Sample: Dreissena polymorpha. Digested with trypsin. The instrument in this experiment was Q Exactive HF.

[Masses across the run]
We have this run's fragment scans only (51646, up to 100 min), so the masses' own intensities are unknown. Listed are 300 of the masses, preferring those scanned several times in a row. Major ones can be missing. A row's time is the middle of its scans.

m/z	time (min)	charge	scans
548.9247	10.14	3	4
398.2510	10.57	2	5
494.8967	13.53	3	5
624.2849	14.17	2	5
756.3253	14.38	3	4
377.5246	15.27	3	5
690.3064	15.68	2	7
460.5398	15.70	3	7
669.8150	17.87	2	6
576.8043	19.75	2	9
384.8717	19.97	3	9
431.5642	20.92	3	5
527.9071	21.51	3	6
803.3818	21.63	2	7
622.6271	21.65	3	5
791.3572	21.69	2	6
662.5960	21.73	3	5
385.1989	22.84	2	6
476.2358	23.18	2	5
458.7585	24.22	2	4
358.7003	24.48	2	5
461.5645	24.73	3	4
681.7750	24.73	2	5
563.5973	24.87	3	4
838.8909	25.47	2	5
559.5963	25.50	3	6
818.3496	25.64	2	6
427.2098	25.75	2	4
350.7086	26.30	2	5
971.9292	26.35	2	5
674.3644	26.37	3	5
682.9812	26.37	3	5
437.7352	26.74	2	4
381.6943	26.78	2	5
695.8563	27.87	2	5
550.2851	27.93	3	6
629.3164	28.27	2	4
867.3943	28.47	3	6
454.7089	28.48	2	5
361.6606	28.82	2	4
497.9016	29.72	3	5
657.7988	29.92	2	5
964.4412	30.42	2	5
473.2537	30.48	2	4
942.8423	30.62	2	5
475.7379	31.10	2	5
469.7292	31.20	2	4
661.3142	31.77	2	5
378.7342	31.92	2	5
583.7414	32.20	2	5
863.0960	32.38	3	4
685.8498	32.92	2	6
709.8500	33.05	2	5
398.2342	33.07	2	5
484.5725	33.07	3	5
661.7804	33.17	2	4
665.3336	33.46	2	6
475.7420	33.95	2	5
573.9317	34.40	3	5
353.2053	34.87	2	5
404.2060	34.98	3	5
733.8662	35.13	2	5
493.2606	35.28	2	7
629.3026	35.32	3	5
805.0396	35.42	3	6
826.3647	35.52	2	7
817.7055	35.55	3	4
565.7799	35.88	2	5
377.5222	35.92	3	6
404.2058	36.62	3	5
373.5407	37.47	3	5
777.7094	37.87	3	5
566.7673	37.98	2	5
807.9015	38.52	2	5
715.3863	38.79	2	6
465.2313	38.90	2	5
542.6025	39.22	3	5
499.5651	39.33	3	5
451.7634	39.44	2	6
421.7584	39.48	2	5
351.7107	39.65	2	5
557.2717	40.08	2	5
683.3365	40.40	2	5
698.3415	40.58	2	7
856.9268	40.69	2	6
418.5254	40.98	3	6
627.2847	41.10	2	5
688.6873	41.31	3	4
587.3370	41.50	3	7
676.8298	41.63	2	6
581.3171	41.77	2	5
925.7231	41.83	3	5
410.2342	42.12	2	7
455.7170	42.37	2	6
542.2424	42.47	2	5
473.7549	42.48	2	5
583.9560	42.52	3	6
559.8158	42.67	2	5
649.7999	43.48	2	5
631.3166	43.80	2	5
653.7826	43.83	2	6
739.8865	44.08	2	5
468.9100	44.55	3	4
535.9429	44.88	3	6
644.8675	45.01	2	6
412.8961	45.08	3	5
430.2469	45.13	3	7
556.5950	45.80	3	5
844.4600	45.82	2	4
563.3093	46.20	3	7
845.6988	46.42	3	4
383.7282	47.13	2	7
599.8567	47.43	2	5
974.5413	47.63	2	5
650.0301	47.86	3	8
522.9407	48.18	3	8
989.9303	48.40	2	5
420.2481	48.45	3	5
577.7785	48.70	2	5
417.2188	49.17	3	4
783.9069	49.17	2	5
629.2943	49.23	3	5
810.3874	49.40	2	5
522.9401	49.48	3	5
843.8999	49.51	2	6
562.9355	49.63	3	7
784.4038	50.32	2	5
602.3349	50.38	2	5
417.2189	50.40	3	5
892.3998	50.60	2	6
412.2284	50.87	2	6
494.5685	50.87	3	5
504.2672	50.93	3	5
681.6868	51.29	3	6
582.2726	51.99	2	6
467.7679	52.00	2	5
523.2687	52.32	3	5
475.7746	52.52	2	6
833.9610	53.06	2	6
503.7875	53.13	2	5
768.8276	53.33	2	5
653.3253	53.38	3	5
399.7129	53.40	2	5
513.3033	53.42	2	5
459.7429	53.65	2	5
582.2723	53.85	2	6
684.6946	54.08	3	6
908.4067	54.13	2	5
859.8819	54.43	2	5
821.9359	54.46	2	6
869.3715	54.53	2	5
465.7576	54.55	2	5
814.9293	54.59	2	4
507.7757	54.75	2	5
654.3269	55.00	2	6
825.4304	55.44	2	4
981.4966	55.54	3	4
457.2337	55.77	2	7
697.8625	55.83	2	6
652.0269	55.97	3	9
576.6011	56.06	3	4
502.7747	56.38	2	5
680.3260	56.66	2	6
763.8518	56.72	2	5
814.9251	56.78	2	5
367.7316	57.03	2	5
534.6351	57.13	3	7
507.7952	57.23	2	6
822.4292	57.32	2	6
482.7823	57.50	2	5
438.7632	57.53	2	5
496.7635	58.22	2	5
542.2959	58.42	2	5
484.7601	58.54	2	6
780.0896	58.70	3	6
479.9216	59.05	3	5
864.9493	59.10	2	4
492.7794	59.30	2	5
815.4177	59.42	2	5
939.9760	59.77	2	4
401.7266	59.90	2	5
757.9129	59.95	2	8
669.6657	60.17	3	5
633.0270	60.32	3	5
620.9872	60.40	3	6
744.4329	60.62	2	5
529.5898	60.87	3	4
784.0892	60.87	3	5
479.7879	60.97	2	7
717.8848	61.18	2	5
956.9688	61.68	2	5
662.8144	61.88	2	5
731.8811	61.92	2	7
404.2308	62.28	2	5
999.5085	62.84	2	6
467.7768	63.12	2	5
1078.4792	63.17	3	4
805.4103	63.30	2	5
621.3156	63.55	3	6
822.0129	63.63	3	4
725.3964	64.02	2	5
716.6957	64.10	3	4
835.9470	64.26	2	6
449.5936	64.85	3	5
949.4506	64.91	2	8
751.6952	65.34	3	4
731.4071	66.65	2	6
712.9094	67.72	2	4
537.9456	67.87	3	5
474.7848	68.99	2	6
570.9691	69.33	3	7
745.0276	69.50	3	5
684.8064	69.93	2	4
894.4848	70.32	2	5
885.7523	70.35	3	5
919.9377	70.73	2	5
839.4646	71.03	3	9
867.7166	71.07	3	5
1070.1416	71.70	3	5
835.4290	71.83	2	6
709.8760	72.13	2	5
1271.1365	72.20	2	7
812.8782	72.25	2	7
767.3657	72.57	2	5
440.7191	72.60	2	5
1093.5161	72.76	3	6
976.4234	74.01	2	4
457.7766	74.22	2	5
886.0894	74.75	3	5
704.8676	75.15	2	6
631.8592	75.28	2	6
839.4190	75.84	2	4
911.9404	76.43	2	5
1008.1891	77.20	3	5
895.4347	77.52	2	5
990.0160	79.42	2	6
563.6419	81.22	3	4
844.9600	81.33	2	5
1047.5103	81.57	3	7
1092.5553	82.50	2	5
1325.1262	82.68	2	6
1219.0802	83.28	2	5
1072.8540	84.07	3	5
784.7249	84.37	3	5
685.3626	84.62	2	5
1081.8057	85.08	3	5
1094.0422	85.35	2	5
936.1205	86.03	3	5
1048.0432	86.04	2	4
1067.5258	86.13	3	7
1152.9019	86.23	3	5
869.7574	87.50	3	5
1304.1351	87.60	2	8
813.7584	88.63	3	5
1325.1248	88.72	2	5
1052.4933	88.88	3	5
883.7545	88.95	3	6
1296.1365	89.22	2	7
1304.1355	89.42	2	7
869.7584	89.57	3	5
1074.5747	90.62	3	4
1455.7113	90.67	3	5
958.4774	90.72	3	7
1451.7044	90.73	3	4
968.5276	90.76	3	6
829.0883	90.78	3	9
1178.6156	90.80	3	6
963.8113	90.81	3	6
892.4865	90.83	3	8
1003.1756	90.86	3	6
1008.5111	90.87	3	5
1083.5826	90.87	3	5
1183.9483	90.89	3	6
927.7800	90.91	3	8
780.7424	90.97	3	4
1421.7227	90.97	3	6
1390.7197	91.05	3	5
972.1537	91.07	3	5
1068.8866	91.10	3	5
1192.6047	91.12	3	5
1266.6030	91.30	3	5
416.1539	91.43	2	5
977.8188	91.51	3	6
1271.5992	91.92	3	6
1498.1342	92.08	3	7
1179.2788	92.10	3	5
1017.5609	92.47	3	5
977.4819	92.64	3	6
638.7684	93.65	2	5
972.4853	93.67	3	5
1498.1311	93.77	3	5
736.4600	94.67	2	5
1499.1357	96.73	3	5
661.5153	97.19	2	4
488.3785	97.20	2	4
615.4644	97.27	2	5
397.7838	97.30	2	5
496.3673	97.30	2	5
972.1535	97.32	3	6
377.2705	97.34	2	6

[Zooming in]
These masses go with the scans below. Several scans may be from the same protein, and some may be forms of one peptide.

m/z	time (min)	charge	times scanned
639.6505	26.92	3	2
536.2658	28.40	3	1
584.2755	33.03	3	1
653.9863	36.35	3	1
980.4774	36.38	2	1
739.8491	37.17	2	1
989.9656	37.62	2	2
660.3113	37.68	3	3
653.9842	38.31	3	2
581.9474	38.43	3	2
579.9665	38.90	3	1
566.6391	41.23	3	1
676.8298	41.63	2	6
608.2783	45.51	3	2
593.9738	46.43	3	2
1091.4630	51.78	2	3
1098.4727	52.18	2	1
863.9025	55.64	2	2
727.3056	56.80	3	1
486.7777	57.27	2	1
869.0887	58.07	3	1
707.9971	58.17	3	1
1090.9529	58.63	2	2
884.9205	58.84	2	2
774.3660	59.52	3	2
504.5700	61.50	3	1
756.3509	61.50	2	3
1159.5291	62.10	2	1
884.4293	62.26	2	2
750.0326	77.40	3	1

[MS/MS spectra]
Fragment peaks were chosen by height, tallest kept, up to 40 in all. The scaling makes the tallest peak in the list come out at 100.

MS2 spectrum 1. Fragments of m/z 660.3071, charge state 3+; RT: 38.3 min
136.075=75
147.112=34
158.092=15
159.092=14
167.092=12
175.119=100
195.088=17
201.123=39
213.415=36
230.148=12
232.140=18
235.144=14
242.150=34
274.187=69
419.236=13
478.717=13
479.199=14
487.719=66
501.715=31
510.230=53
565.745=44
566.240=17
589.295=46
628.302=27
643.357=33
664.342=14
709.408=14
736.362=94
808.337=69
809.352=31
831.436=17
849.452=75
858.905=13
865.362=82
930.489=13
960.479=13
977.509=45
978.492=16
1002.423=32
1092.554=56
Peaks accounted for: 175.119 [y1], 736.362 [y6], 865.362 [b7], 849.452 [y7], 136.075 [imm(Y)], 274.187 [y2], 808.337 [b6], 589.295 [y5], 977.509 [y8], 565.745 [b9++], 242.150 [QL internal], 1002.423 [b8], 501.715 [b8++], 195.088 [GH internal], 831.436 [y7-H2O], 158.092 [y1-NH3], 960.479 [y8-NH3], 419.236 [b3], 167.092 [GH-CO internal]
Best hit: RYVC[Carbamidomethyl]NDGHQLFGEEVR
Chance of being right: 0.90

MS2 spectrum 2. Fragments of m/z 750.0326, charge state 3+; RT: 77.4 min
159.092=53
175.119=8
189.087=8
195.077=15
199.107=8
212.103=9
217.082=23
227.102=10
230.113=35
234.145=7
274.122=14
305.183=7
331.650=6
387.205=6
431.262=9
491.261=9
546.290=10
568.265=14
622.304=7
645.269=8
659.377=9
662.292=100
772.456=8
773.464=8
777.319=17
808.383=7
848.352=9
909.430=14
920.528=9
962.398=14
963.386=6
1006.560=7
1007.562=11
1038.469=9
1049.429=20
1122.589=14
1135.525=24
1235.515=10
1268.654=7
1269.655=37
Peaks accounted for: 662.292 [y5], 159.092 [imm(W)], 1269.655 [b10-NH3], 230.113 [QT internal], 1049.429 [y9], 777.319 [y6], 274.122 [b2], 962.398 [y8], 1235.515 [y10], 848.352 [y7], 212.103 [QT-H2O internal], 199.107 [PT internal], 175.119 [y1], 645.269 [y5-NH3], 331.650 [y5++], 387.205 [b3]
Best hit: LC[Carbamidomethyl]LK[Carbamyl]QTLLWSNADPTC[Carbamidomethyl]ER
Chance of being right: 0.90

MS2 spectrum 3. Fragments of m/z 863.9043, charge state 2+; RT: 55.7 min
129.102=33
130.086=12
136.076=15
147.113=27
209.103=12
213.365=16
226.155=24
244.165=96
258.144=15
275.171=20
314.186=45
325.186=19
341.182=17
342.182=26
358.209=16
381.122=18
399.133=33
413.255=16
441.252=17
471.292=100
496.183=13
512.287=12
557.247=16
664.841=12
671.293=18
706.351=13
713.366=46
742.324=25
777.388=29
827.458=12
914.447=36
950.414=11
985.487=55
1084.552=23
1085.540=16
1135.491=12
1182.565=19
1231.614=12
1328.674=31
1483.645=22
Peaks accounted for: 244.165 [y2], 985.487 [y9], 713.366 [y13++], 914.447 [y8], 129.102 [y1-H2O], 399.133 [b4], 1328.674 [y12], 777.388 [y7], 147.113 [y1], 342.182 [PPF internal], 742.324 [b7], 226.155 [y2-H2O], 1084.552 [y10], 1483.645 [b14], 381.122 [b4-H2O], 341.182 [y3-NH3], 441.252 [PPFV internal], 358.209 [y3], 136.076 [imm(Y)], 496.183 [b5], 706.351 [y6], 130.086 [y1-NH3], 1135.491 [b11], 209.103 [AH internal], 664.841 [y12++], 512.287 [PPFVA internal], 1231.614 [y11], 950.414 [b9]
Best hit: C[Pyro-carbamidomethyl]ASPPFVAHANYANPK
Chance of being right: 0.70
Runners-up: another sequence or form [0.30]

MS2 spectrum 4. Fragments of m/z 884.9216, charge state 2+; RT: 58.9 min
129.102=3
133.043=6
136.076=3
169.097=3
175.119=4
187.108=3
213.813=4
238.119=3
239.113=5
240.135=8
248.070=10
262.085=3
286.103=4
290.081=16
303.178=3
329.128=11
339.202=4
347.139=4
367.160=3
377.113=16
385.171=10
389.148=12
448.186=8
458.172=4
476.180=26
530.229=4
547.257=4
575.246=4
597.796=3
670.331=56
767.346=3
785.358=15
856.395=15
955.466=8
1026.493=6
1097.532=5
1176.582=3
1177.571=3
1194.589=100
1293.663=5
Peaks accounted for: 1194.589 [y12], 670.331 [y6], 476.180 [b4], 377.113 [SC[Carbamidomethyl]E internal], 290.081 [C[Carbamidomethyl]E internal], 856.395 [y8], 785.358 [y7], 389.148 [C[Carbamidomethyl]EV internal], 329.128 [b3-H2O], 248.070 [SC[Carbamidomethyl] internal], 955.466 [y9], 448.186 [a4], 240.135 [PAA internal], 133.043 [imm(C(cam))], 1026.493 [y10], 1097.532 [y11], 1293.663 [y13], 547.257 [a5], 339.202 [VPAA internal], 458.172 [b4-H2O], 575.246 [b5], 347.139 [b3], 175.119 [y1], 1177.571 [y12-NH3], 262.085 [C[Carbamidomethyl]E-CO internal], 187.108 [b2], 169.097 [b2-H2O], 303.178 [y3], 597.796 [y12++], 136.076 [imm(Y)]
Best hit: VSC[Carbamidomethyl]EVPAAVAN[Deamidated]GFYAGR
Chance of being right: 0.99

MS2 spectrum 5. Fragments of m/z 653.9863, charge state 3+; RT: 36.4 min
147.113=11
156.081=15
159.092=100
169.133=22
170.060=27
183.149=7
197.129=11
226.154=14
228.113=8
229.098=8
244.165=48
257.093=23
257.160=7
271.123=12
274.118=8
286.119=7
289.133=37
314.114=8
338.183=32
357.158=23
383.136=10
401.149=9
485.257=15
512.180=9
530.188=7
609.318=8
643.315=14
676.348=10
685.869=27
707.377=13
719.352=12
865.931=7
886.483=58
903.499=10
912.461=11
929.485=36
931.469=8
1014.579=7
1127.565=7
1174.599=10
Peaks accounted for: no ion series assigned
Best hit: none found

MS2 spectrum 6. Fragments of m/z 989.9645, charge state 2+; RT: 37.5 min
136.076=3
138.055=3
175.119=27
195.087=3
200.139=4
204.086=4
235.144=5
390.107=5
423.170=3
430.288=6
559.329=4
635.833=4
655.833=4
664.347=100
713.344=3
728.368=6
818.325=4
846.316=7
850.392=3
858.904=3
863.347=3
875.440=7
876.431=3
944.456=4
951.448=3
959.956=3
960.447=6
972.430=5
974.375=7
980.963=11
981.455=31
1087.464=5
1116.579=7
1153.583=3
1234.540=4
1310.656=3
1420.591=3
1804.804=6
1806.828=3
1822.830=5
Peaks accounted for: 664.347 [y11++], 981.455 [parent-NH3++], 175.119 [y1], 980.963 [parent-H2O++], 974.375 [b8], 875.440 [y7-NH3], 846.316 [b7], 1116.579 [y9-NH3], 430.288 [y3], 1804.804 [b15], 728.368 [y6-NH3], 235.144 [a2], 1087.464 [b9], 390.107 [C[Carbamidomethyl]ND internal], 655.833 [y11-NH3++], 1234.540 [b10], 635.833 [y10++], 559.329 [y4], 818.325 [a7], 850.392 [y14-NH3++], 136.076 [imm(Y)], 713.344 [y12-NH3++], 195.087 [GH internal], 858.904 [y14++], 423.170 [b3], 1310.656 [y11-NH3], 1420.591 [b12]
Best hit: YVC[Carbamidomethyl]NDGHQLFGEEVRR
Chance of being right: 0.99

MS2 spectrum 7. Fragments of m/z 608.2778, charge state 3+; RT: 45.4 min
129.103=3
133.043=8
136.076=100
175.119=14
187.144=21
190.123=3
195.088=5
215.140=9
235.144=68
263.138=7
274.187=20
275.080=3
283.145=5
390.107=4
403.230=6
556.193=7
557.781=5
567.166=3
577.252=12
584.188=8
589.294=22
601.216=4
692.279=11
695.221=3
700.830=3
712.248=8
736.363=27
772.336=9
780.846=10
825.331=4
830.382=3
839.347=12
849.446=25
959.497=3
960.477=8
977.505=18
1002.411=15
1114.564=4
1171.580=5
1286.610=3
Relative to scan 1, the neutral mass is about 156.09 Da lighter. Recurring here: scan 1's y1, y2, y5, y6, y7 and y8.
Peaks accounted for: 136.076 [imm(Y)], 235.144 [a2], 736.363 [y6], 849.446 [y7], 589.294 [y5], 274.187 [y2], 977.505 [y8], 175.119 [y1], 780.846 [y13++], 772.336 [y13-NH3++], 133.043 [imm(C(cam))], 960.477 [y8-NH3], 263.138 [b2], 403.230 [y3], 1171.580 [y10], 557.781 [y9++], 195.088 [GH internal], 1114.564 [y9], 390.107 [C[Carbamidomethyl]ND internal], 830.382 [y14++], 275.080 [C[Carbamidomethyl]N internal], 959.497 [y8-H2O], 1286.610 [y11], 700.830 [y12++]
Best hit: YVC[Carbamidomethyl]NDGHQLFGEEVR
Chance of being right: 0.99

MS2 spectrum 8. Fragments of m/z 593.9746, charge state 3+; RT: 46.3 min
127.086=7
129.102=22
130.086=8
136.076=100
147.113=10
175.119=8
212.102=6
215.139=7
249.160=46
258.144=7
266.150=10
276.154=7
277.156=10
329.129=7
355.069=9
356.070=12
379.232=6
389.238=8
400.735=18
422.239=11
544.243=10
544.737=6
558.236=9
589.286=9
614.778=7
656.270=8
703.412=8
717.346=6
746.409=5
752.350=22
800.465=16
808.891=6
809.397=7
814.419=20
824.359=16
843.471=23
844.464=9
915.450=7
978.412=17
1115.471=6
Peaks accounted for: 843.471 [y8], 129.102 [y1-H2O], 824.359 [b8], 422.239 [y8++], 147.113 [y1], 656.270 [b6], 130.086 [y1-NH3], 329.129 [b3-H2O], 809.397 [b16-NH3++ isotope], 808.891 [b16-NH3++], 746.409 [y7]
Best hit: VSC[Carbamidomethyl]PDPPAIPNGK[Carbamyl]VSAK
Chance of being right: 0.40
Runners-up: another sequence or form [0.60]

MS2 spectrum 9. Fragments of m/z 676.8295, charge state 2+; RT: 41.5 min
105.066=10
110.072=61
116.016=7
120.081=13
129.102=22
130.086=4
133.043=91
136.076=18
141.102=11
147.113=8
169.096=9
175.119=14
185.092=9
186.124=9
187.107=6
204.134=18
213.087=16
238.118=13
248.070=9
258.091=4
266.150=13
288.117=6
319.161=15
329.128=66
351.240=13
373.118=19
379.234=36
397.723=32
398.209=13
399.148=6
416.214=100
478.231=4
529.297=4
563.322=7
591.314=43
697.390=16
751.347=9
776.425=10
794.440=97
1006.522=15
Peaks accounted for: 416.214 [y4], 794.440 [y8], 133.043 [imm(C(cam))], 329.128 [b3-H2O], 591.314 [PDPPAI internal], 379.234 [PPAI internal], 397.723 [y8++], 129.102 [y1-H2O], 373.118 [C[Carbamidomethyl]PD internal], 204.134 [y2], 697.390 [y7], 213.087 [PD internal], 1006.522 [y10], 319.161 [y3], 266.150 [PPA internal], 186.124 [y2-H2O], 248.070 [SC[Carbamidomethyl] internal], 185.092 [PD-CO internal], 169.096 [b2-H2O], 147.113 [y1], 187.107 [b2], 258.091 [C[Carbamidomethyl]P internal], 478.231 [PDPPA internal], 529.297 [y5], 130.086 [y1-NH3]
Best hit: VSC[Carbamidomethyl]PDPPAIPN[Deamidated]GK
Chance of being right: 0.99

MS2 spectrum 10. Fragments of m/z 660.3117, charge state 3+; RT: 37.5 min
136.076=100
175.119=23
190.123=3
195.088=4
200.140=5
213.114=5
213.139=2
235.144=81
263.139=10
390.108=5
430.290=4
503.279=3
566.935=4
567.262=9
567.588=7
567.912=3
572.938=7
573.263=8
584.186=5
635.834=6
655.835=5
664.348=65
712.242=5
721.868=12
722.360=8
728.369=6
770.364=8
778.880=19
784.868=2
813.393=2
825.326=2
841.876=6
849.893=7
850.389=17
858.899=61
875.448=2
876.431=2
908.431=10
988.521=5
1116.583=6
Same neutral mass as scan 6, in a different charge state and at about the same time. Recurring here: scan 6's y1, y3, y10++, y11++ and y14++.
Peaks accounted for: 136.076 [imm(Y)], 235.144 [a2], 664.348 [y11++], 858.899 [y14++], 175.119 [y1], 778.880 [y13++], 850.389 [y14-NH3++], 721.868 [y12++], 263.139 [b2], 908.431 [y15++], 770.364 [y13-NH3++], 572.938 [y14+++], 849.893 [y14-H2O++], 635.834 [y10++], 728.369 [y6-NH3], 1116.583 [y9-NH3], 655.835 [y11-NH3++], 988.521 [y8-NH3], 390.108 [C[Carbamidomethyl]ND internal], 430.290 [y3], 195.088 [GH internal], 503.279 [y8++]
Best hit: YVC[Carbamidomethyl]NDGHQLFGEEVRR
Chance of being right: 0.99

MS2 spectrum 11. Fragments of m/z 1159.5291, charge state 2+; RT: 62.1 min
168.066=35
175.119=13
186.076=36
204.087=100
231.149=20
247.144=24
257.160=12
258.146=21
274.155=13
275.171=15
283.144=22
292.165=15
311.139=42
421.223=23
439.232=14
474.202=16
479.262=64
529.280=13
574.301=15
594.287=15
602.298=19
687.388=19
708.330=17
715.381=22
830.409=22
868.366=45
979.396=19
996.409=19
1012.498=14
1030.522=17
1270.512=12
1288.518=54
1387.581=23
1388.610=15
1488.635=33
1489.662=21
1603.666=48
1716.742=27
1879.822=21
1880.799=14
Peaks accounted for: 479.262 [y4], 1288.518 [y10], 1603.666 [y13], 868.366 [y7], 311.139 [YF internal], 1488.635 [y12], 1716.742 [y14], 1387.581 [y11], 421.223 [b3-H2O], 830.409 [b6], 283.144 [YF-CO internal], 715.381 [b5], 1879.822 [y15], 258.146 [y2-NH3], 687.388 [a5], 996.409 [y8], 602.298 [b4], 979.396 [y8-NH3], 708.330 [y6], 1030.522 [b8], 474.202 [YFY internal], 594.287 [y5], 275.171 [y2], 574.301 [a4], 292.165 [b2], 439.232 [b3], 1012.498 [b8-H2O], 274.155 [b2-H2O], 1270.512 [y10-H2O], 257.160 [y2-H2O]
Best hit: KYFYLDTVEYQC[Carbamidomethyl]NDGFQK
Chance of being right: 0.99

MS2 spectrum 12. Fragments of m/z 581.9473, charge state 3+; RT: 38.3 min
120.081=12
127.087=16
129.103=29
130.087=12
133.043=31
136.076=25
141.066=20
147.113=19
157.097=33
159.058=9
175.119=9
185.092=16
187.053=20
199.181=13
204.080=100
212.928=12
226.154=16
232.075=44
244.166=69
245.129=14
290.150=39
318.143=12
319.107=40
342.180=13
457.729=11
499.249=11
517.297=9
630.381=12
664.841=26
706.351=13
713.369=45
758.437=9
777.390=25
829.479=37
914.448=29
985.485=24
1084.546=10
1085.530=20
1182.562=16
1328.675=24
Peaks accounted for: 204.080 [a2], 244.166 [y2], 713.369 [y13++], 232.075 [b2], 319.107 [b3], 157.097 [SP-CO internal], 133.043 [a1], 129.103 [y1-H2O], 914.448 [y8], 664.841 [y12++], 777.390 [y7], 136.076 [imm(Y)], 1328.675 [y12], 985.485 [y9], 147.113 [y1], 226.154 [y2-H2O], 185.092 [SP internal], 245.129 [PF internal], 706.351 [y6], 342.180 [PPF internal], 130.087 [y1-NH3], 120.081 [imm(F)], 457.729 [y8++], 1084.546 [y10]
Best hit: C[Carbamidomethyl]ASPPFVAHANYANPK
Chance of being right: 0.99

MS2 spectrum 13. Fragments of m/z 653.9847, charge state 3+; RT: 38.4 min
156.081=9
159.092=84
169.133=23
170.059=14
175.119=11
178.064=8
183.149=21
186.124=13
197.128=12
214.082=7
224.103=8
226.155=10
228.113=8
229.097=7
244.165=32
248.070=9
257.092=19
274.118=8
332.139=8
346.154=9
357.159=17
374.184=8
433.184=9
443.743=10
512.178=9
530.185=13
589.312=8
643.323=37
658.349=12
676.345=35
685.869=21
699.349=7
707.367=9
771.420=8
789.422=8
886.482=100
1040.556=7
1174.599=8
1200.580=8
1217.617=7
Peaks accounted for: 886.482 [y8], 159.092 [imm(W)], 643.323 [PISC[Carbamidomethyl]GK internal], 676.345 [y6], 244.165 [y2], 169.133 [PV-CO internal], 357.159 [PVC[Carbamidomethyl] internal], 186.124 [GK internal], 197.128 [PV internal], 443.743 [y8++], 226.155 [y2-H2O], 248.070 [SC[Carbamidomethyl] internal], 346.154 [C[Carbamidomethyl]GK internal], 433.184 [SC[Carbamidomethyl]GK internal], 707.367 [y12++], 274.118 [b2], 789.422 [y7], 332.139 [C[Carbamidomethyl]K[Carbamyl] internal], 1200.580 [y10-NH3], 771.420 [y7-H2O], 589.312 [y5], 1040.556 [y9-NH3], 1217.617 [y10]
Best hit: WSGSEPVC[Carbamidomethyl]K[Carbamyl]PISC[Carbamidomethyl]GKPK
Chance of being right: 0.90

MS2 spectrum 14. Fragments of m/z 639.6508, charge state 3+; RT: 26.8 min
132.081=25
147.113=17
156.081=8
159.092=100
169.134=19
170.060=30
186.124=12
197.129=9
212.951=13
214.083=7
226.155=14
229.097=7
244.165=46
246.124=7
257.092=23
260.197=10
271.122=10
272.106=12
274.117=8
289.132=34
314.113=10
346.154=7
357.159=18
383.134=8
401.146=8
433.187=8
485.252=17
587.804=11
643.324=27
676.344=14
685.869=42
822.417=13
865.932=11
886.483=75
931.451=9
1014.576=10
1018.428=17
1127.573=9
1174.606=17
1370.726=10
Relative to scan 13, the neutral mass is about 43.00 Da lighter. The peaks in common include that scan's b2, y2, y6 and y8. Shifted by that mass, divided by the ion's charge: that scan's y10 to 1174.606, y12++ to 685.869.
Peaks accounted for: 159.092 [imm(W)], 886.483 [y8], 244.165 [y2], 685.869 [y12++], 289.132 [C[Carbamidomethyl]K internal], 643.324 [PISC[Carbamidomethyl]GK internal], 169.134 [PV-CO internal], 357.159 [PVC[Carbamidomethyl] internal], 147.113 [y1], 1174.606 [y10], 485.252 [PVC[Carbamidomethyl]K internal], 676.344 [y6], 226.155 [y2-H2O], 822.417 [y15++], 186.124 [GK internal], 587.804 [y10++], 865.932 [y16++], 1014.576 [y9], 1370.726 [y12], 197.129 [PV internal], 274.117 [b2], 433.187 [SC[Carbamidomethyl]GK internal], 246.124 [a2], 346.154 [C[Carbamidomethyl]GK internal]
Best hit: WSGSEPVC[Carbamidomethyl]KPISC[Carbamidomethyl]GKPK
Chance of being right: 0.99

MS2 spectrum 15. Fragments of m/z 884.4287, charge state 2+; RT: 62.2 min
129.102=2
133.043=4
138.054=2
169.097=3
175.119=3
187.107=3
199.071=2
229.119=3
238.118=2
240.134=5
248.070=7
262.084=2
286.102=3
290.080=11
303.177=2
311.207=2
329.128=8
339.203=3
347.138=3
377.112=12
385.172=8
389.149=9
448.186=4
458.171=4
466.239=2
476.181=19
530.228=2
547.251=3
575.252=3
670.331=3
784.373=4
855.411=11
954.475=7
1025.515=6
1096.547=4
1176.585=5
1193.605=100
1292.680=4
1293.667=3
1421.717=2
Compared with scan 4, this peptide measures about 0.99 Da lighter. Shared peaks include that scan's b2, b3, b4, b5, y1, y3 and y6. Moved by the same mass: scan 4's y7 to 784.373, y8 to 855.411, y9 to 954.475, y10 to 1025.515, y11 to 1096.547.
Peaks accounted for: 1193.605 [y12], 476.181 [b4], 377.112 [SC[Carbamidomethyl]E internal], 290.080 [C[Carbamidomethyl]E internal], 855.411 [y8], 389.149 [C[Carbamidomethyl]EV internal], 329.128 [b3-H2O], 954.475 [y9], 248.070 [SC[Carbamidomethyl] internal], 1025.515 [y10], 1176.585 [y12-NH3], 240.134 [PAA internal], 448.186 [a4], 1292.680 [y13], 133.043 [imm(C(cam))], 458.171 [b4-H2O], 1096.547 [y11], 784.373 [y7], 347.138 [b3], 547.251 [a5], 229.119 [EV internal], 670.331 [y6], 187.107 [b2], 575.252 [b5], 175.119 [y1], 339.203 [VPAA internal], 169.097 [b2-H2O], 262.084 [C[Carbamidomethyl]E-CO internal], 466.239 [y4], 1421.717 [y14], 303.177 [y3]
Best hit: VSC[Carbamidomethyl]EVPAAVANGFYAGR
Chance of being right: 0.99

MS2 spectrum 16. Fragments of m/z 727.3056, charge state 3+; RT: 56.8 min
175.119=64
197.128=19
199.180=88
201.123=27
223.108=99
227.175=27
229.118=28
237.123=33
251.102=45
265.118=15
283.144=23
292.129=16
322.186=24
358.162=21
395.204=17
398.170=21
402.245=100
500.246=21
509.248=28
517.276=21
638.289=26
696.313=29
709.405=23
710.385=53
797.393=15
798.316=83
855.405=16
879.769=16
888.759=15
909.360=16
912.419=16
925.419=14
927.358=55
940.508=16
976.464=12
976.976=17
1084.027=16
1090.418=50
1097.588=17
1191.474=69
Peaks accounted for: 223.108 [a2], 798.316 [y6], 1191.474 [y9], 175.119 [y1], 927.358 [y7], 1090.418 [y8], 251.102 [b2], 237.123 [TY-CO internal], 509.248 [y4], 201.123 [VT internal], 638.289 [y5], 398.170 [b3], 395.204 [y3], 292.129 [YQ internal], 909.360 [y7-H2O], 265.118 [TY internal]
Best hit: SYFYQNSVTYEC[Carbamidomethyl]ENGYR
Chance of being right: 0.99

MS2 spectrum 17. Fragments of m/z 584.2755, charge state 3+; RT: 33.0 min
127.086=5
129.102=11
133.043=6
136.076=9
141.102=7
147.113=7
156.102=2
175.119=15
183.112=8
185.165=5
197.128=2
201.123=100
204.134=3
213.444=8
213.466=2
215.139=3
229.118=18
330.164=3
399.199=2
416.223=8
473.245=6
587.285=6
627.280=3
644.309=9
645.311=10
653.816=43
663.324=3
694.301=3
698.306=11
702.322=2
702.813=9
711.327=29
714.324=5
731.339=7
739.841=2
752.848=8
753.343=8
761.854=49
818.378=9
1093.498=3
Peaks accounted for: 201.123 [a2], 761.854 [y15++], 653.816 [y13++], 711.327 [y14++], 229.118 [b2], 175.119 [y1], 645.311 [y13-NH3++], 818.378 [y9], 702.813 [y14-NH3++], 644.309 [y7], 753.343 [y15-NH3++], 416.223 [y4], 752.848 [y15-H2O++], 731.339 [y8], 587.285 [y6], 473.245 [y5], 714.324 [y8-NH3], 627.280 [y7-NH3], 215.139 [LT internal], 330.164 [b3], 1093.498 [y11], 197.128 [LT-H2O internal], 702.322 [y14-H2O++], 399.199 [y4-NH3]
Best hit: DLTN[Deamidated]GRFQSSGNGPGSR
Chance of being right: 0.90

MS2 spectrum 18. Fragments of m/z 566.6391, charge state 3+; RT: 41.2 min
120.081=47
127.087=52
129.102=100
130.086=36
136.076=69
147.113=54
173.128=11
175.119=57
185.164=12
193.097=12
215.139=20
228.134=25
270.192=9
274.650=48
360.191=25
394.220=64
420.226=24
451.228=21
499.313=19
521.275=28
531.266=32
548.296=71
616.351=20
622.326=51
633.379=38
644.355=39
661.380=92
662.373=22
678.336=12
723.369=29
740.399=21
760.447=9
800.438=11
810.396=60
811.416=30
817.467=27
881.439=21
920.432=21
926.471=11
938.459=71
Peaks accounted for: 129.102 [y1-H2O], 661.380 [b5], 938.459 [y9], 548.296 [b4], 136.076 [imm(Y)], 810.396 [y7], 147.113 [y1], 622.326 [y5], 274.650 [b4++], 644.355 [b5-NH3], 633.379 [a5], 130.086 [y1-NH3], 531.266 [b4-NH3], 723.369 [y6], 521.275 [y4], 817.467 [b7], 228.134 [VGA internal], 420.226 [y3], 881.439 [y8], 800.438 [b7-NH3], 760.447 [b6]
Best hit: [Carbamyl]-RGYKLVGASTTTC[Carbamidomethyl]LK
Chance of being right: 0.55
Runners-up: RGYK[Carbamyl]LVGASTTTC[Carbamidomethyl]LK [0.30]
The doubt is over which residue is modified.

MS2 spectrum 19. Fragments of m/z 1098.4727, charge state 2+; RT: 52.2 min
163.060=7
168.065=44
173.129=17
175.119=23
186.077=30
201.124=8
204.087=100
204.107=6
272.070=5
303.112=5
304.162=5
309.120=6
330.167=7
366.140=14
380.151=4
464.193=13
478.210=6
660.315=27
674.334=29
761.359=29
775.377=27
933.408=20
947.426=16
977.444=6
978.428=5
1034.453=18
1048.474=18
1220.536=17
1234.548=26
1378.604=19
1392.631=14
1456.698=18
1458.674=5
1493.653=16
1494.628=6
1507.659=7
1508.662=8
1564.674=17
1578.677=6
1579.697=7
Peaks accounted for: no ion series assigned
Best hit: not identified

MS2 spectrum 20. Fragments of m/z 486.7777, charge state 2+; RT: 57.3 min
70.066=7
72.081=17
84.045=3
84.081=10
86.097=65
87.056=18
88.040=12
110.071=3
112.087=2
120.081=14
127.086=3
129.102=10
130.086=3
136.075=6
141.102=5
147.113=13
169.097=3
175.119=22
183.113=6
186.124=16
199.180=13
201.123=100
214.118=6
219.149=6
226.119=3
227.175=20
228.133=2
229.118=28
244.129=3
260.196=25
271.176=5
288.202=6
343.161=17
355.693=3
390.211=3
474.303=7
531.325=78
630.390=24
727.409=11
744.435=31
Peaks accounted for: 201.123 [a2], 531.325 [y5], 86.097 [imm(L/I)], 744.435 [y7], 229.118 [b2], 630.390 [y6], 175.119 [y1], 87.056 [imm(N)], 343.161 [b3], 72.081 [imm(V)], 186.124 [NV-CO internal], 88.040 [a1], 727.409 [y7-NH3], 474.303 [y4], 288.202 [y2], 214.118 [NV internal], 271.176 [y2-NH3], 226.119 [VGS-H2O internal], 244.129 [VGS internal], 228.133 [LN internal], 112.087 [imm(R-NH3)]
Best hit: DLNVGSVIR
Chance of being right: 0.99

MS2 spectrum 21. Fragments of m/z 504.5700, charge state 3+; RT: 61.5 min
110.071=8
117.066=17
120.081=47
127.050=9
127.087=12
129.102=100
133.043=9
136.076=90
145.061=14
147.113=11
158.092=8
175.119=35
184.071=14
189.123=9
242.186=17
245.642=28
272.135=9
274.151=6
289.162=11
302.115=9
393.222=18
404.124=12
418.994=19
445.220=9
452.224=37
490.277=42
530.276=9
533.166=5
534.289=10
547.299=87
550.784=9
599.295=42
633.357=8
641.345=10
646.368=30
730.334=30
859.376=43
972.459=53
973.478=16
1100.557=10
Peaks accounted for: 136.076 [imm(Y)], 547.299 [y5], 120.081 [imm(F)], 490.277 [y4], 175.119 [y1], 646.368 [y6], 245.642 [y4++], 393.222 [y3], 404.124 [b3], 530.276 [y5-NH3], 133.043 [a1], 158.092 [y1-NH3], 274.151 [y5++], 533.166 [b4]
Best hit: C[Carbamidomethyl]NEEYGLVGPAFR
Chance of being right: 0.99

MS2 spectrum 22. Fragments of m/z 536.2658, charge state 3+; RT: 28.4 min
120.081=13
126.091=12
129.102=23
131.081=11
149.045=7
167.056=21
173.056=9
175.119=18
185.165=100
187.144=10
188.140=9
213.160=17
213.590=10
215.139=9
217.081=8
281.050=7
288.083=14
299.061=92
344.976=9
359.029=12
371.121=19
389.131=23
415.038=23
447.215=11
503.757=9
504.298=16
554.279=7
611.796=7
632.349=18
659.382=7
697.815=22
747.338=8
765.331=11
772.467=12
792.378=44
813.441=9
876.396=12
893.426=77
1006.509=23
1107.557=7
Peaks accounted for: 185.165 [a2], 893.426 [y7], 792.378 [y6], 129.102 [y1-H2O], 389.131 [GDDT internal], 1006.509 [y8], 697.815 [y12++], 632.349 [y5], 213.160 [b2], 288.083 [GDD internal], 876.396 [y7-NH3], 447.215 [y7++], 187.144 [TL-CO internal], 173.056 [GD internal], 215.139 [TL internal], 503.757 [y8++], 217.081 [DT internal], 611.796 [y10++], 1107.557 [y9], 554.279 [y9++]
Best hit: LVGDDTLTC[Carbamidomethyl]QSNRK
Chance of being right: 0.99

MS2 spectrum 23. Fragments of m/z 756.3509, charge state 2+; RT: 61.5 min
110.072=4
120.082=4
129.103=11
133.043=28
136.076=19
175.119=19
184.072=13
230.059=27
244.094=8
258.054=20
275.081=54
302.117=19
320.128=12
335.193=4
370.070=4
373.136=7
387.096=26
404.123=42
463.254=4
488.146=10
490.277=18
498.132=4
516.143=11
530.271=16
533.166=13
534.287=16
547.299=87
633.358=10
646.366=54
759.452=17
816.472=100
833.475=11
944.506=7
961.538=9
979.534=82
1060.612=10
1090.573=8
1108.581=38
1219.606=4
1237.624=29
Same neutral mass as scan 21, in a different charge state and at about the same time. Recurring here: that scan's b3, b4, y1, y4, y5 and y6.
Peaks accounted for: 816.472 [y8], 547.299 [y5], 979.534 [y9], 646.366 [y6], 275.081 [b2], 404.123 [b3], 1108.581 [y10], 1237.624 [y11], 133.043 [a1], 387.096 [b3-NH3], 258.054 [b2-NH3], 175.119 [y1], 136.076 [imm(Y)], 490.277 [y4], 759.452 [y7], 530.271 [y5-NH3], 533.166 [b4], 516.143 [b4-NH3], 244.094 [NE internal], 1090.573 [y10-H2O], 373.136 [NEE internal], 1219.606 [y11-H2O], 120.082 [imm(F)]
Best hit: C[Carbamidomethyl]NEEYGLVGPAFR
Chance of being right: 0.99

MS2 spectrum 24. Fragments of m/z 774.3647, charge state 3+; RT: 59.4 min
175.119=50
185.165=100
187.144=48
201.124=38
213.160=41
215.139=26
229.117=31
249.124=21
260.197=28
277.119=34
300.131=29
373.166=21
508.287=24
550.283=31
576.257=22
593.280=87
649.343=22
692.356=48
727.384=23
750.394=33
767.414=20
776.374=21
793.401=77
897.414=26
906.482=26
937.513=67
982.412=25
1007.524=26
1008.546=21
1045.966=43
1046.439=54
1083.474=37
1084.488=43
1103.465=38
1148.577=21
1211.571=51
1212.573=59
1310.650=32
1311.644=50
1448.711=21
Peaks accounted for: 593.280 [y4], 793.401 [y6], 1311.644 [y11-NH3], 175.119 [y1], 692.356 [y5], 1310.650 [y11-H2O], 300.131 [b3], 906.482 [y7], 1007.524 [y8], 576.257 [y4-NH3], 1148.577 [y10-NH3], 776.374 [y6-NH3]
Best hit: NGQTSGFETAYGTTLTVSC[Carbamidomethyl]K[Carbamyl]R
Chance of being right: 0.40
Runners-up: another sequence or form [0.60]

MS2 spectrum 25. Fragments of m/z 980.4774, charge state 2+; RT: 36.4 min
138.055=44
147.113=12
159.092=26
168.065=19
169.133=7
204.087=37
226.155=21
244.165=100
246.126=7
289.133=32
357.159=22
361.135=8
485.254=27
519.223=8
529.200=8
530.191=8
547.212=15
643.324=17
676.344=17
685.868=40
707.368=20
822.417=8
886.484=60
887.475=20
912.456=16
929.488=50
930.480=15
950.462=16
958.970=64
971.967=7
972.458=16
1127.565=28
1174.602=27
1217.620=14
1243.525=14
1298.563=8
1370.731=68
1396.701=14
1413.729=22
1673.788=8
Peaks accounted for: 244.165 [y2], 886.484 [y8], 159.092 [imm(W)], 357.159 [PVC[Carbamidomethyl] internal], 1413.729 [y12], 226.155 [y2-H2O], 707.368 [y12++], 676.344 [y6], 643.324 [PISC[Carbamidomethyl]GK internal], 547.212 [b5], 1217.620 [y10], 1396.701 [y12-NH3], 147.113 [y1], 529.200 [b5-H2O], 361.135 [SGSE internal], 246.126 [a2], 971.967 [parent-NH3++]
Best hit: WSGSEPVC[Carbamidomethyl]K[Carbamyl]PISC[Carbamidomethyl]GKPK
Chance of being right: 0.30
Runners-up: another sequence or form [0.70]

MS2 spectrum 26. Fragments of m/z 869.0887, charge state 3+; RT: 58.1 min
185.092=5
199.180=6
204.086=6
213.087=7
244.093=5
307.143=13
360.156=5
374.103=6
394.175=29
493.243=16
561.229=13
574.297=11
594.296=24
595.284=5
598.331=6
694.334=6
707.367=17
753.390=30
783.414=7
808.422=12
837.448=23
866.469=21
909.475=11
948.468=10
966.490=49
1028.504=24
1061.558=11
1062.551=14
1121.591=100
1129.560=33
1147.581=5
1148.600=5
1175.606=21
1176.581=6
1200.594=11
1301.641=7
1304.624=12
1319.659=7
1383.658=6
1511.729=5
Peaks accounted for: 966.490 [y9], 1129.560 [y10], 394.175 [y3], 1028.504 [b10], 594.296 [y5], 707.367 [y6], 493.243 [y4], 307.143 [y2], 808.422 [y7], 1304.624 [b12], 909.475 [y8], 1200.594 [y11], 948.468 [y9-H2O], 1301.641 [y12], 783.414 [b7], 598.331 [b5], 694.334 [b13-H2O++]
Best hit: LNVRN[Deamidated]GQTSGFETAYGTTLTVSC[Carbamidomethyl]K
Chance of being right: 0.80
Runners-up: LN[Deamidated]VRNGQTSGFETAYGTTLTVSC[Carbamidomethyl]K [0.10]
The doubt is over which residue is modified.

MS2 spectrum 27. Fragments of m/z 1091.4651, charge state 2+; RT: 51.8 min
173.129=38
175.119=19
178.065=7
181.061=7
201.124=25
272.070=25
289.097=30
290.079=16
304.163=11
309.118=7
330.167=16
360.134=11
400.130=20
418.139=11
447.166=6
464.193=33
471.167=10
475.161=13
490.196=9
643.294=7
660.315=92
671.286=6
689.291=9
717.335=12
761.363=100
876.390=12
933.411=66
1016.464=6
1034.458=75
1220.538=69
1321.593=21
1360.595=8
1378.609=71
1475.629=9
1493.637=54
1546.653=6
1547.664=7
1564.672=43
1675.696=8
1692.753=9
Peaks accounted for: 761.363 [y6], 660.315 [y5], 1034.458 [y9], 1378.609 [y12], 1220.538 [y10], 933.411 [y8], 1493.637 [y13], 1564.672 [y14], 173.129 [a2], 464.193 [y3], 289.097 [C[Carbamidomethyl]Q internal], 201.124 [b2], 272.070 [EC[Carbamidomethyl]-H2O internal], 1321.593 [y11], 400.130 [EC[Carbamidomethyl]Q-H2O internal], 175.119 [y1], 290.079 [EC[Carbamidomethyl] internal], 330.167 [b3], 475.161 [C[Carbamidomethyl]QAD internal], 876.390 [y7], 418.139 [EC[Carbamidomethyl]Q internal], 304.163 [y2], 360.134 [C[Carbamidomethyl]QA internal], 689.291 [b6], 1475.629 [y13-H2O], 490.196 [b4], 1675.696 [y15-NH3], 1360.595 [y12-H2O], 643.294 [y5-NH3], 1547.664 [y14-H2O isotope], 1546.653 [y14-H2O], 447.166 [y3-NH3], 671.286 [b6-H2O]
Best hit: SIEC[Carbamidomethyl]QADGTWTGDTPVC[Carbamidomethyl]ER
Chance of being right: 0.99

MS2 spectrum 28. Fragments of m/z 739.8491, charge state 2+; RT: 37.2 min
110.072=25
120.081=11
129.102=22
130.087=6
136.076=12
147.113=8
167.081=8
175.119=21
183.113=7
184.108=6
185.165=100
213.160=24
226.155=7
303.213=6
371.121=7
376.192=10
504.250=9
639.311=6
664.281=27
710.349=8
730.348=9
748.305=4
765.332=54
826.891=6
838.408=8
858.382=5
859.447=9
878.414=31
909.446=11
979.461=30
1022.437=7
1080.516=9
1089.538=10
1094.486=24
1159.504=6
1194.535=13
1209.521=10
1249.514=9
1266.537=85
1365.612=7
Relative to scan 22, the neutral mass is about 128.09 Da lighter. Recurring here: that scan's b2. Moved by the same mass: scan 22's y5 to 504.250 (y4 here), y6 to 664.281 (y5 here), y7 to 765.332 (y6 here), y8 to 878.414 (y7 here), y9 to 979.461 (y8 here).
Peaks accounted for: 185.165 [a2], 1266.537 [y11], 765.332 [y6], 878.414 [y7], 979.461 [y8], 664.281 [y5], 213.160 [b2], 1094.486 [y9], 175.119 [y1], 1209.521 [y10], 376.192 [y3], 504.250 [y4], 1249.514 [y11-NH3], 1365.612 [y12], 748.305 [y6-NH3]
Best hit: LVGDDTLTC[Carbamidomethyl]QSNR
Chance of being right: 0.99

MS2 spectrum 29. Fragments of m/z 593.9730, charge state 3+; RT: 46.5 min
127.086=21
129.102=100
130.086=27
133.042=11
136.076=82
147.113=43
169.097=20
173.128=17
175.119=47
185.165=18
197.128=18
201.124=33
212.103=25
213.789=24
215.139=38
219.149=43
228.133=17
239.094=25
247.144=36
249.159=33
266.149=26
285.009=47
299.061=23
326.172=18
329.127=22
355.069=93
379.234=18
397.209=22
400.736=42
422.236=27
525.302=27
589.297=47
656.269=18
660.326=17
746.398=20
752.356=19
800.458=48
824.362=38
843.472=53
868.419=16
Peaks accounted for: 129.102 [y1-H2O], 843.472 [y8], 147.113 [y1], 824.362 [b8], 201.124 [y2-NH3], 130.086 [y1-NH3], 422.236 [y8++], 266.149 [PPA internal], 329.127 [b3-H2O], 169.097 [b2-H2O], 656.269 [b6], 379.234 [PPAI internal], 133.042 [imm(C(cam))]
Best hit: VSC[Carbamidomethyl]PDPPAIPNGK[Carbamyl]VSAK
Chance of being right: 0.40
Runners-up: another sequence or form [0.60]

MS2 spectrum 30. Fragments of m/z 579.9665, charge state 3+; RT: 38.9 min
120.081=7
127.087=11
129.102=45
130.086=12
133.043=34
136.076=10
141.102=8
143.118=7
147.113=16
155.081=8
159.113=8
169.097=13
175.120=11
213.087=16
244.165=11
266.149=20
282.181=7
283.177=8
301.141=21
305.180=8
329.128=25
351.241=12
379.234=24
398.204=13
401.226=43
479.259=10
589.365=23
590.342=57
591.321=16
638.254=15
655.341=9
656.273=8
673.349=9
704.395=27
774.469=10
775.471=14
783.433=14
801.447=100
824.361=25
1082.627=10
Relative to scan 9, this peptide measures about 385.23 Da heavier. Recurring here: scan 9's y1. Shifted by that mass, divided by the ion's charge: scan 9's y2 to 589.365 (y6 here), y3 to 704.395 (y7 here), y4 to 801.447 (y8 here), y7 to 1082.627 (y11 here), y8++ to 590.342 (y12++ here).
Peaks accounted for: 801.447 [y8], 590.342 [y12++], 129.102 [y1-H2O], 401.226 [y8++], 133.043 [imm(C(cam))], 704.395 [y7], 824.361 [b8], 329.128 [b3-H2O], 379.234 [PPAI internal], 589.365 [y6], 266.149 [PPA internal], 213.087 [PD internal], 147.113 [y1], 638.254 [b6-H2O], 783.433 [y8-H2O], 169.097 [b2-H2O], 398.204 [PN[Deamidated]GK internal], 130.086 [y1-NH3], 1082.627 [y11], 656.273 [b6], 305.180 [y3], 159.113 [a2], 282.181 [PAI internal]
Best hit: VSC[Carbamidomethyl]PDPPAIPN[Deamidated]GKVSAK
Chance of being right: 0.99

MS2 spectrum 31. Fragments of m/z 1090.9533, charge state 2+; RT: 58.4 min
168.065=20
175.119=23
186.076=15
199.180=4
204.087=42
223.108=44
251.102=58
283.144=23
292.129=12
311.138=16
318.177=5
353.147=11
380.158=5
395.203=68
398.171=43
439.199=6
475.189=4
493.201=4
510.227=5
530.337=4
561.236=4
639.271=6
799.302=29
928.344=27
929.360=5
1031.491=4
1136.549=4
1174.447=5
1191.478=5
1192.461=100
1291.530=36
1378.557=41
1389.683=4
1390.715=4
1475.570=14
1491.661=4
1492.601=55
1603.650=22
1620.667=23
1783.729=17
Compared with scan 16, this peptide measures about 1.00 Da heavier. Shared peaks include that scan's b2, b3, y1 and y3. Moved by the same mass: that scan's y5 to 639.271, y6 to 799.302, y7 to 928.344, y9 to 1192.461.
Peaks accounted for: 1192.461 [y9], 395.203 [y3], 251.102 [b2], 1492.601 [y12], 223.108 [a2], 398.171 [b3], 1378.557 [y11], 1291.530 [y10], 799.302 [y6], 928.344 [y7], 283.144 [YF-CO internal], 1620.667 [y13], 175.119 [y1], 1603.650 [y13-NH3], 1783.729 [y14], 311.138 [YF internal], 1475.570 [y12-NH3], 292.129 [YQ internal], 439.199 [FYQ internal], 639.271 [y5], 380.158 [b3-H2O], 1174.447 [y9-H2O], 510.227 [y4], 493.201 [y4-NH3], 561.236 [b4]
Best hit: SYFYQNSVTYEC[Carbamidomethyl]EN[Deamidated]GYR
Chance of being right: 0.99

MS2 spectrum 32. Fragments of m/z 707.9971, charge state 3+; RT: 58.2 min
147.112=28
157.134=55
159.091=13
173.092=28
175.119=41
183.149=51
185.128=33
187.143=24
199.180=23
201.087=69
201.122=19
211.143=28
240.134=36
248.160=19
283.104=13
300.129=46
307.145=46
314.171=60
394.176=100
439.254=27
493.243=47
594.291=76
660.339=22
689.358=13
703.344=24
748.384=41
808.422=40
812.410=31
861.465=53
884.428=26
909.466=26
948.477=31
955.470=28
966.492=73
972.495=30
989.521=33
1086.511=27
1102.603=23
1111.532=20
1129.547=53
Peaks accounted for: 394.176 [y3], 594.291 [y5], 966.492 [y9], 1129.547 [y10], 493.243 [y4], 307.145 [y2], 300.129 [b3], 808.422 [y7], 948.477 [y9-H2O], 147.112 [y1], 173.092 [TA internal], 909.466 [y8], 1111.532 [y10-H2O], 201.122 [TV internal], 689.358 [y6-H2O], 283.104 [b3-NH3]
Best hit: NGQTSGFETAYGTTLTVSC[Carbamidomethyl]K
Chance of being right: 0.99

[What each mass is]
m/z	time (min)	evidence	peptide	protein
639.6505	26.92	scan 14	WSGSEPVC[Carbamidomethyl]KPISC[Carbamidomethyl]GKPK	Sushi, von Willebrand factor type A, EGF and pentraxin domain-containing protein 1 (A0A9D3Y9T2)
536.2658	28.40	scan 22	LVGDDTLTC[Carbamidomethyl]QSNRK	Sushi, von Willebrand factor type A, EGF and pentraxin domain-containing protein 1 (A0A9D3Y9T2) (or a close relative)
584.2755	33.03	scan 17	DLTN[Deamidated]GRFQSSGNGPGSR	Sushi, von Willebrand factor type A, EGF and pentraxin domain-containing protein 1 (A0A9D3Y9T2)
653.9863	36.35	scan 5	no label	-
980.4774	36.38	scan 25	WSGSEPVC[Carbamidomethyl]K[Carbamyl]PISC[Carbamidomethyl]GKPK (only a guess)	Sushi, von Willebrand factor type A, EGF and pentraxin domain-containing protein 1 (A0A9D3Y9T2), if the peptide is right
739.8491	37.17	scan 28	LVGDDTLTC[Carbamidomethyl]QSNR	Sushi, von Willebrand factor type A, EGF and pentraxin domain-containing protein 1 (A0A9D3Y9T2) (or a close relative)
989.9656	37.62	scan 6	YVC[Carbamidomethyl]NDGHQLFGEEVRR	Sushi, von Willebrand factor type A, EGF and pentraxin domain-containing protein 1 (A0A9D3Y9T2)
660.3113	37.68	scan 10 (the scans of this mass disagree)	YVC[Carbamidomethyl]NDGHQLFGEEVRR	Sushi, von Willebrand factor type A, EGF and pentraxin domain-containing protein 1 (A0A9D3Y9T2)
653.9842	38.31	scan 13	WSGSEPVC[Carbamidomethyl]K[Carbamyl]PISC[Carbamidomethyl]GKPK	Sushi, von Willebrand factor type A, EGF and pentraxin domain-containing protein 1 (A0A9D3Y9T2)
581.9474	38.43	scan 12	C[Carbamidomethyl]ASPPFVAHANYANPK	Sushi, von Willebrand factor type A, EGF and pentraxin domain-containing protein 1 (A0A9D3Y9T2)
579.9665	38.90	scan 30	VSC[Carbamidomethyl]PDPPAIPN[Deamidated]GKVSAK	Sushi, von Willebrand factor type A, EGF and pentraxin domain-containing protein 1 (A0A9D3Y9T2)
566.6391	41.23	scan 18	[Carbamyl]-RGYKLVGASTTTC[Carbamidomethyl]LK (site uncertain)	Sushi, von Willebrand factor type A, EGF and pentraxin domain-containing protein 1 (A0A9D3Y9T2)
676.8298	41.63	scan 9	VSC[Carbamidomethyl]PDPPAIPN[Deamidated]GK	Sushi, von Willebrand factor type A, EGF and pentraxin domain-containing protein 1 (A0A9D3Y9T2)
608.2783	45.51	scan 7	YVC[Carbamidomethyl]NDGHQLFGEEVR	Sushi, von Willebrand factor type A, EGF and pentraxin domain-containing protein 1 (A0A9D3Y9T2)
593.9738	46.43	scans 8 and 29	VSC[Carbamidomethyl]PDPPAIPNGK[Carbamyl]VSAK (only a guess)	Sushi, von Willebrand factor type A, EGF and pentraxin domain-containing protein 1 (A0A9D3Y9T2), if the peptide is right
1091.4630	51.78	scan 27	SIEC[Carbamidomethyl]QADGTWTGDTPVC[Carbamidomethyl]ER	Sushi, von Willebrand factor type A, EGF and pentraxin domain-containing protein 1 (A0A9D3Y9T2)
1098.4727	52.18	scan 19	no label	-
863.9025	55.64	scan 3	C[Pyro-carbamidomethyl]ASPPFVAHANYANPK (uncertain)	Sushi, von Willebrand factor type A, EGF and pentraxin domain-containing protein 1 (A0A9D3Y9T2), if the peptide is right
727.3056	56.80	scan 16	SYFYQNSVTYEC[Carbamidomethyl]ENGYR	Sushi, von Willebrand factor type A, EGF and pentraxin domain-containing protein 1 (A0A9D3Y9T2)
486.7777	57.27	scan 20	DLNVGSVIR	Sushi, von Willebrand factor type A, EGF and pentraxin domain-containing protein 1 (A0A9D3Y9T2)
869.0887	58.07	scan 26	LNVRN[Deamidated]GQTSGFETAYGTTLTVSC[Carbamidomethyl]K (site uncertain)	Sushi, von Willebrand factor type A, EGF and pentraxin domain-containing protein 1 (A0A9D3Y9T2)
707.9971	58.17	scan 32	NGQTSGFETAYGTTLTVSC[Carbamidomethyl]K	Sushi, von Willebrand factor type A, EGF and pentraxin domain-containing protein 1 (A0A9D3Y9T2)
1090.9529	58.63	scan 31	SYFYQNSVTYEC[Carbamidomethyl]EN[Deamidated]GYR	Sushi, von Willebrand factor type A, EGF and pentraxin domain-containing protein 1 (A0A9D3Y9T2)
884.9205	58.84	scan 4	VSC[Carbamidomethyl]EVPAAVAN[Deamidated]GFYAGR	Sushi, von Willebrand factor type A, EGF and pentraxin domain-containing protein 1 (A0A9D3Y9T2)
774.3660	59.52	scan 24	NGQTSGFETAYGTTLTVSC[Carbamidomethyl]K[Carbamyl]R (only a guess)	Sushi, von Willebrand factor type A, EGF and pentraxin domain-containing protein 1 (A0A9D3Y9T2), if the peptide is right
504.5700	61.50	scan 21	C[Carbamidomethyl]NEEYGLVGPAFR	Sushi, von Willebrand factor type A, EGF and pentraxin domain-containing protein 1 (A0A9D3Y9T2)
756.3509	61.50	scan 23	C[Carbamidomethyl]NEEYGLVGPAFR	Sushi, von Willebrand factor type A, EGF and pentraxin domain-containing protein 1 (A0A9D3Y9T2)
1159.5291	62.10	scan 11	KYFYLDTVEYQC[Carbamidomethyl]NDGFQK	Sushi, von Willebrand factor type A, EGF and pentraxin domain-containing protein 1 (A0A9D3Y9T2)
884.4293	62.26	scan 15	VSC[Carbamidomethyl]EVPAAVANGFYAGR	Sushi, von Willebrand factor type A, EGF and pentraxin domain-containing protein 1 (A0A9D3Y9T2)
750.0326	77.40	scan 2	LC[Carbamidomethyl]LK[Carbamyl]QTLLWSNADPTC[Carbamidomethyl]ER	Sushi, von Willebrand factor type A, EGF and pentraxin domain-containing protein 1 (A0A9D3Y9T2)

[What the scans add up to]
- Scans 1, 2, 4, 6, 7, 9, 10, 11, 12, 13, 14, 15, 16, 17, 18, 20, 21, 22, 23, 26, 27, 28, 30, 31 and 32: 20 peptides of Sushi, von Willebrand factor type A, EGF and pentraxin domain-containing protein 1 (DPMN_082738, A0A9D3Y9T2). These scans cover residues 1952-1968, 2020-2067, 2080-2095, 2221-2245, 2385-2423, 2533-2551, 2637-2649, 2674-2690 and 2708-2760 of its 3661 residues. 2 of the peptides could also come from a close relative. Scans 3, 8, 24, 25 and 29 may belong here too.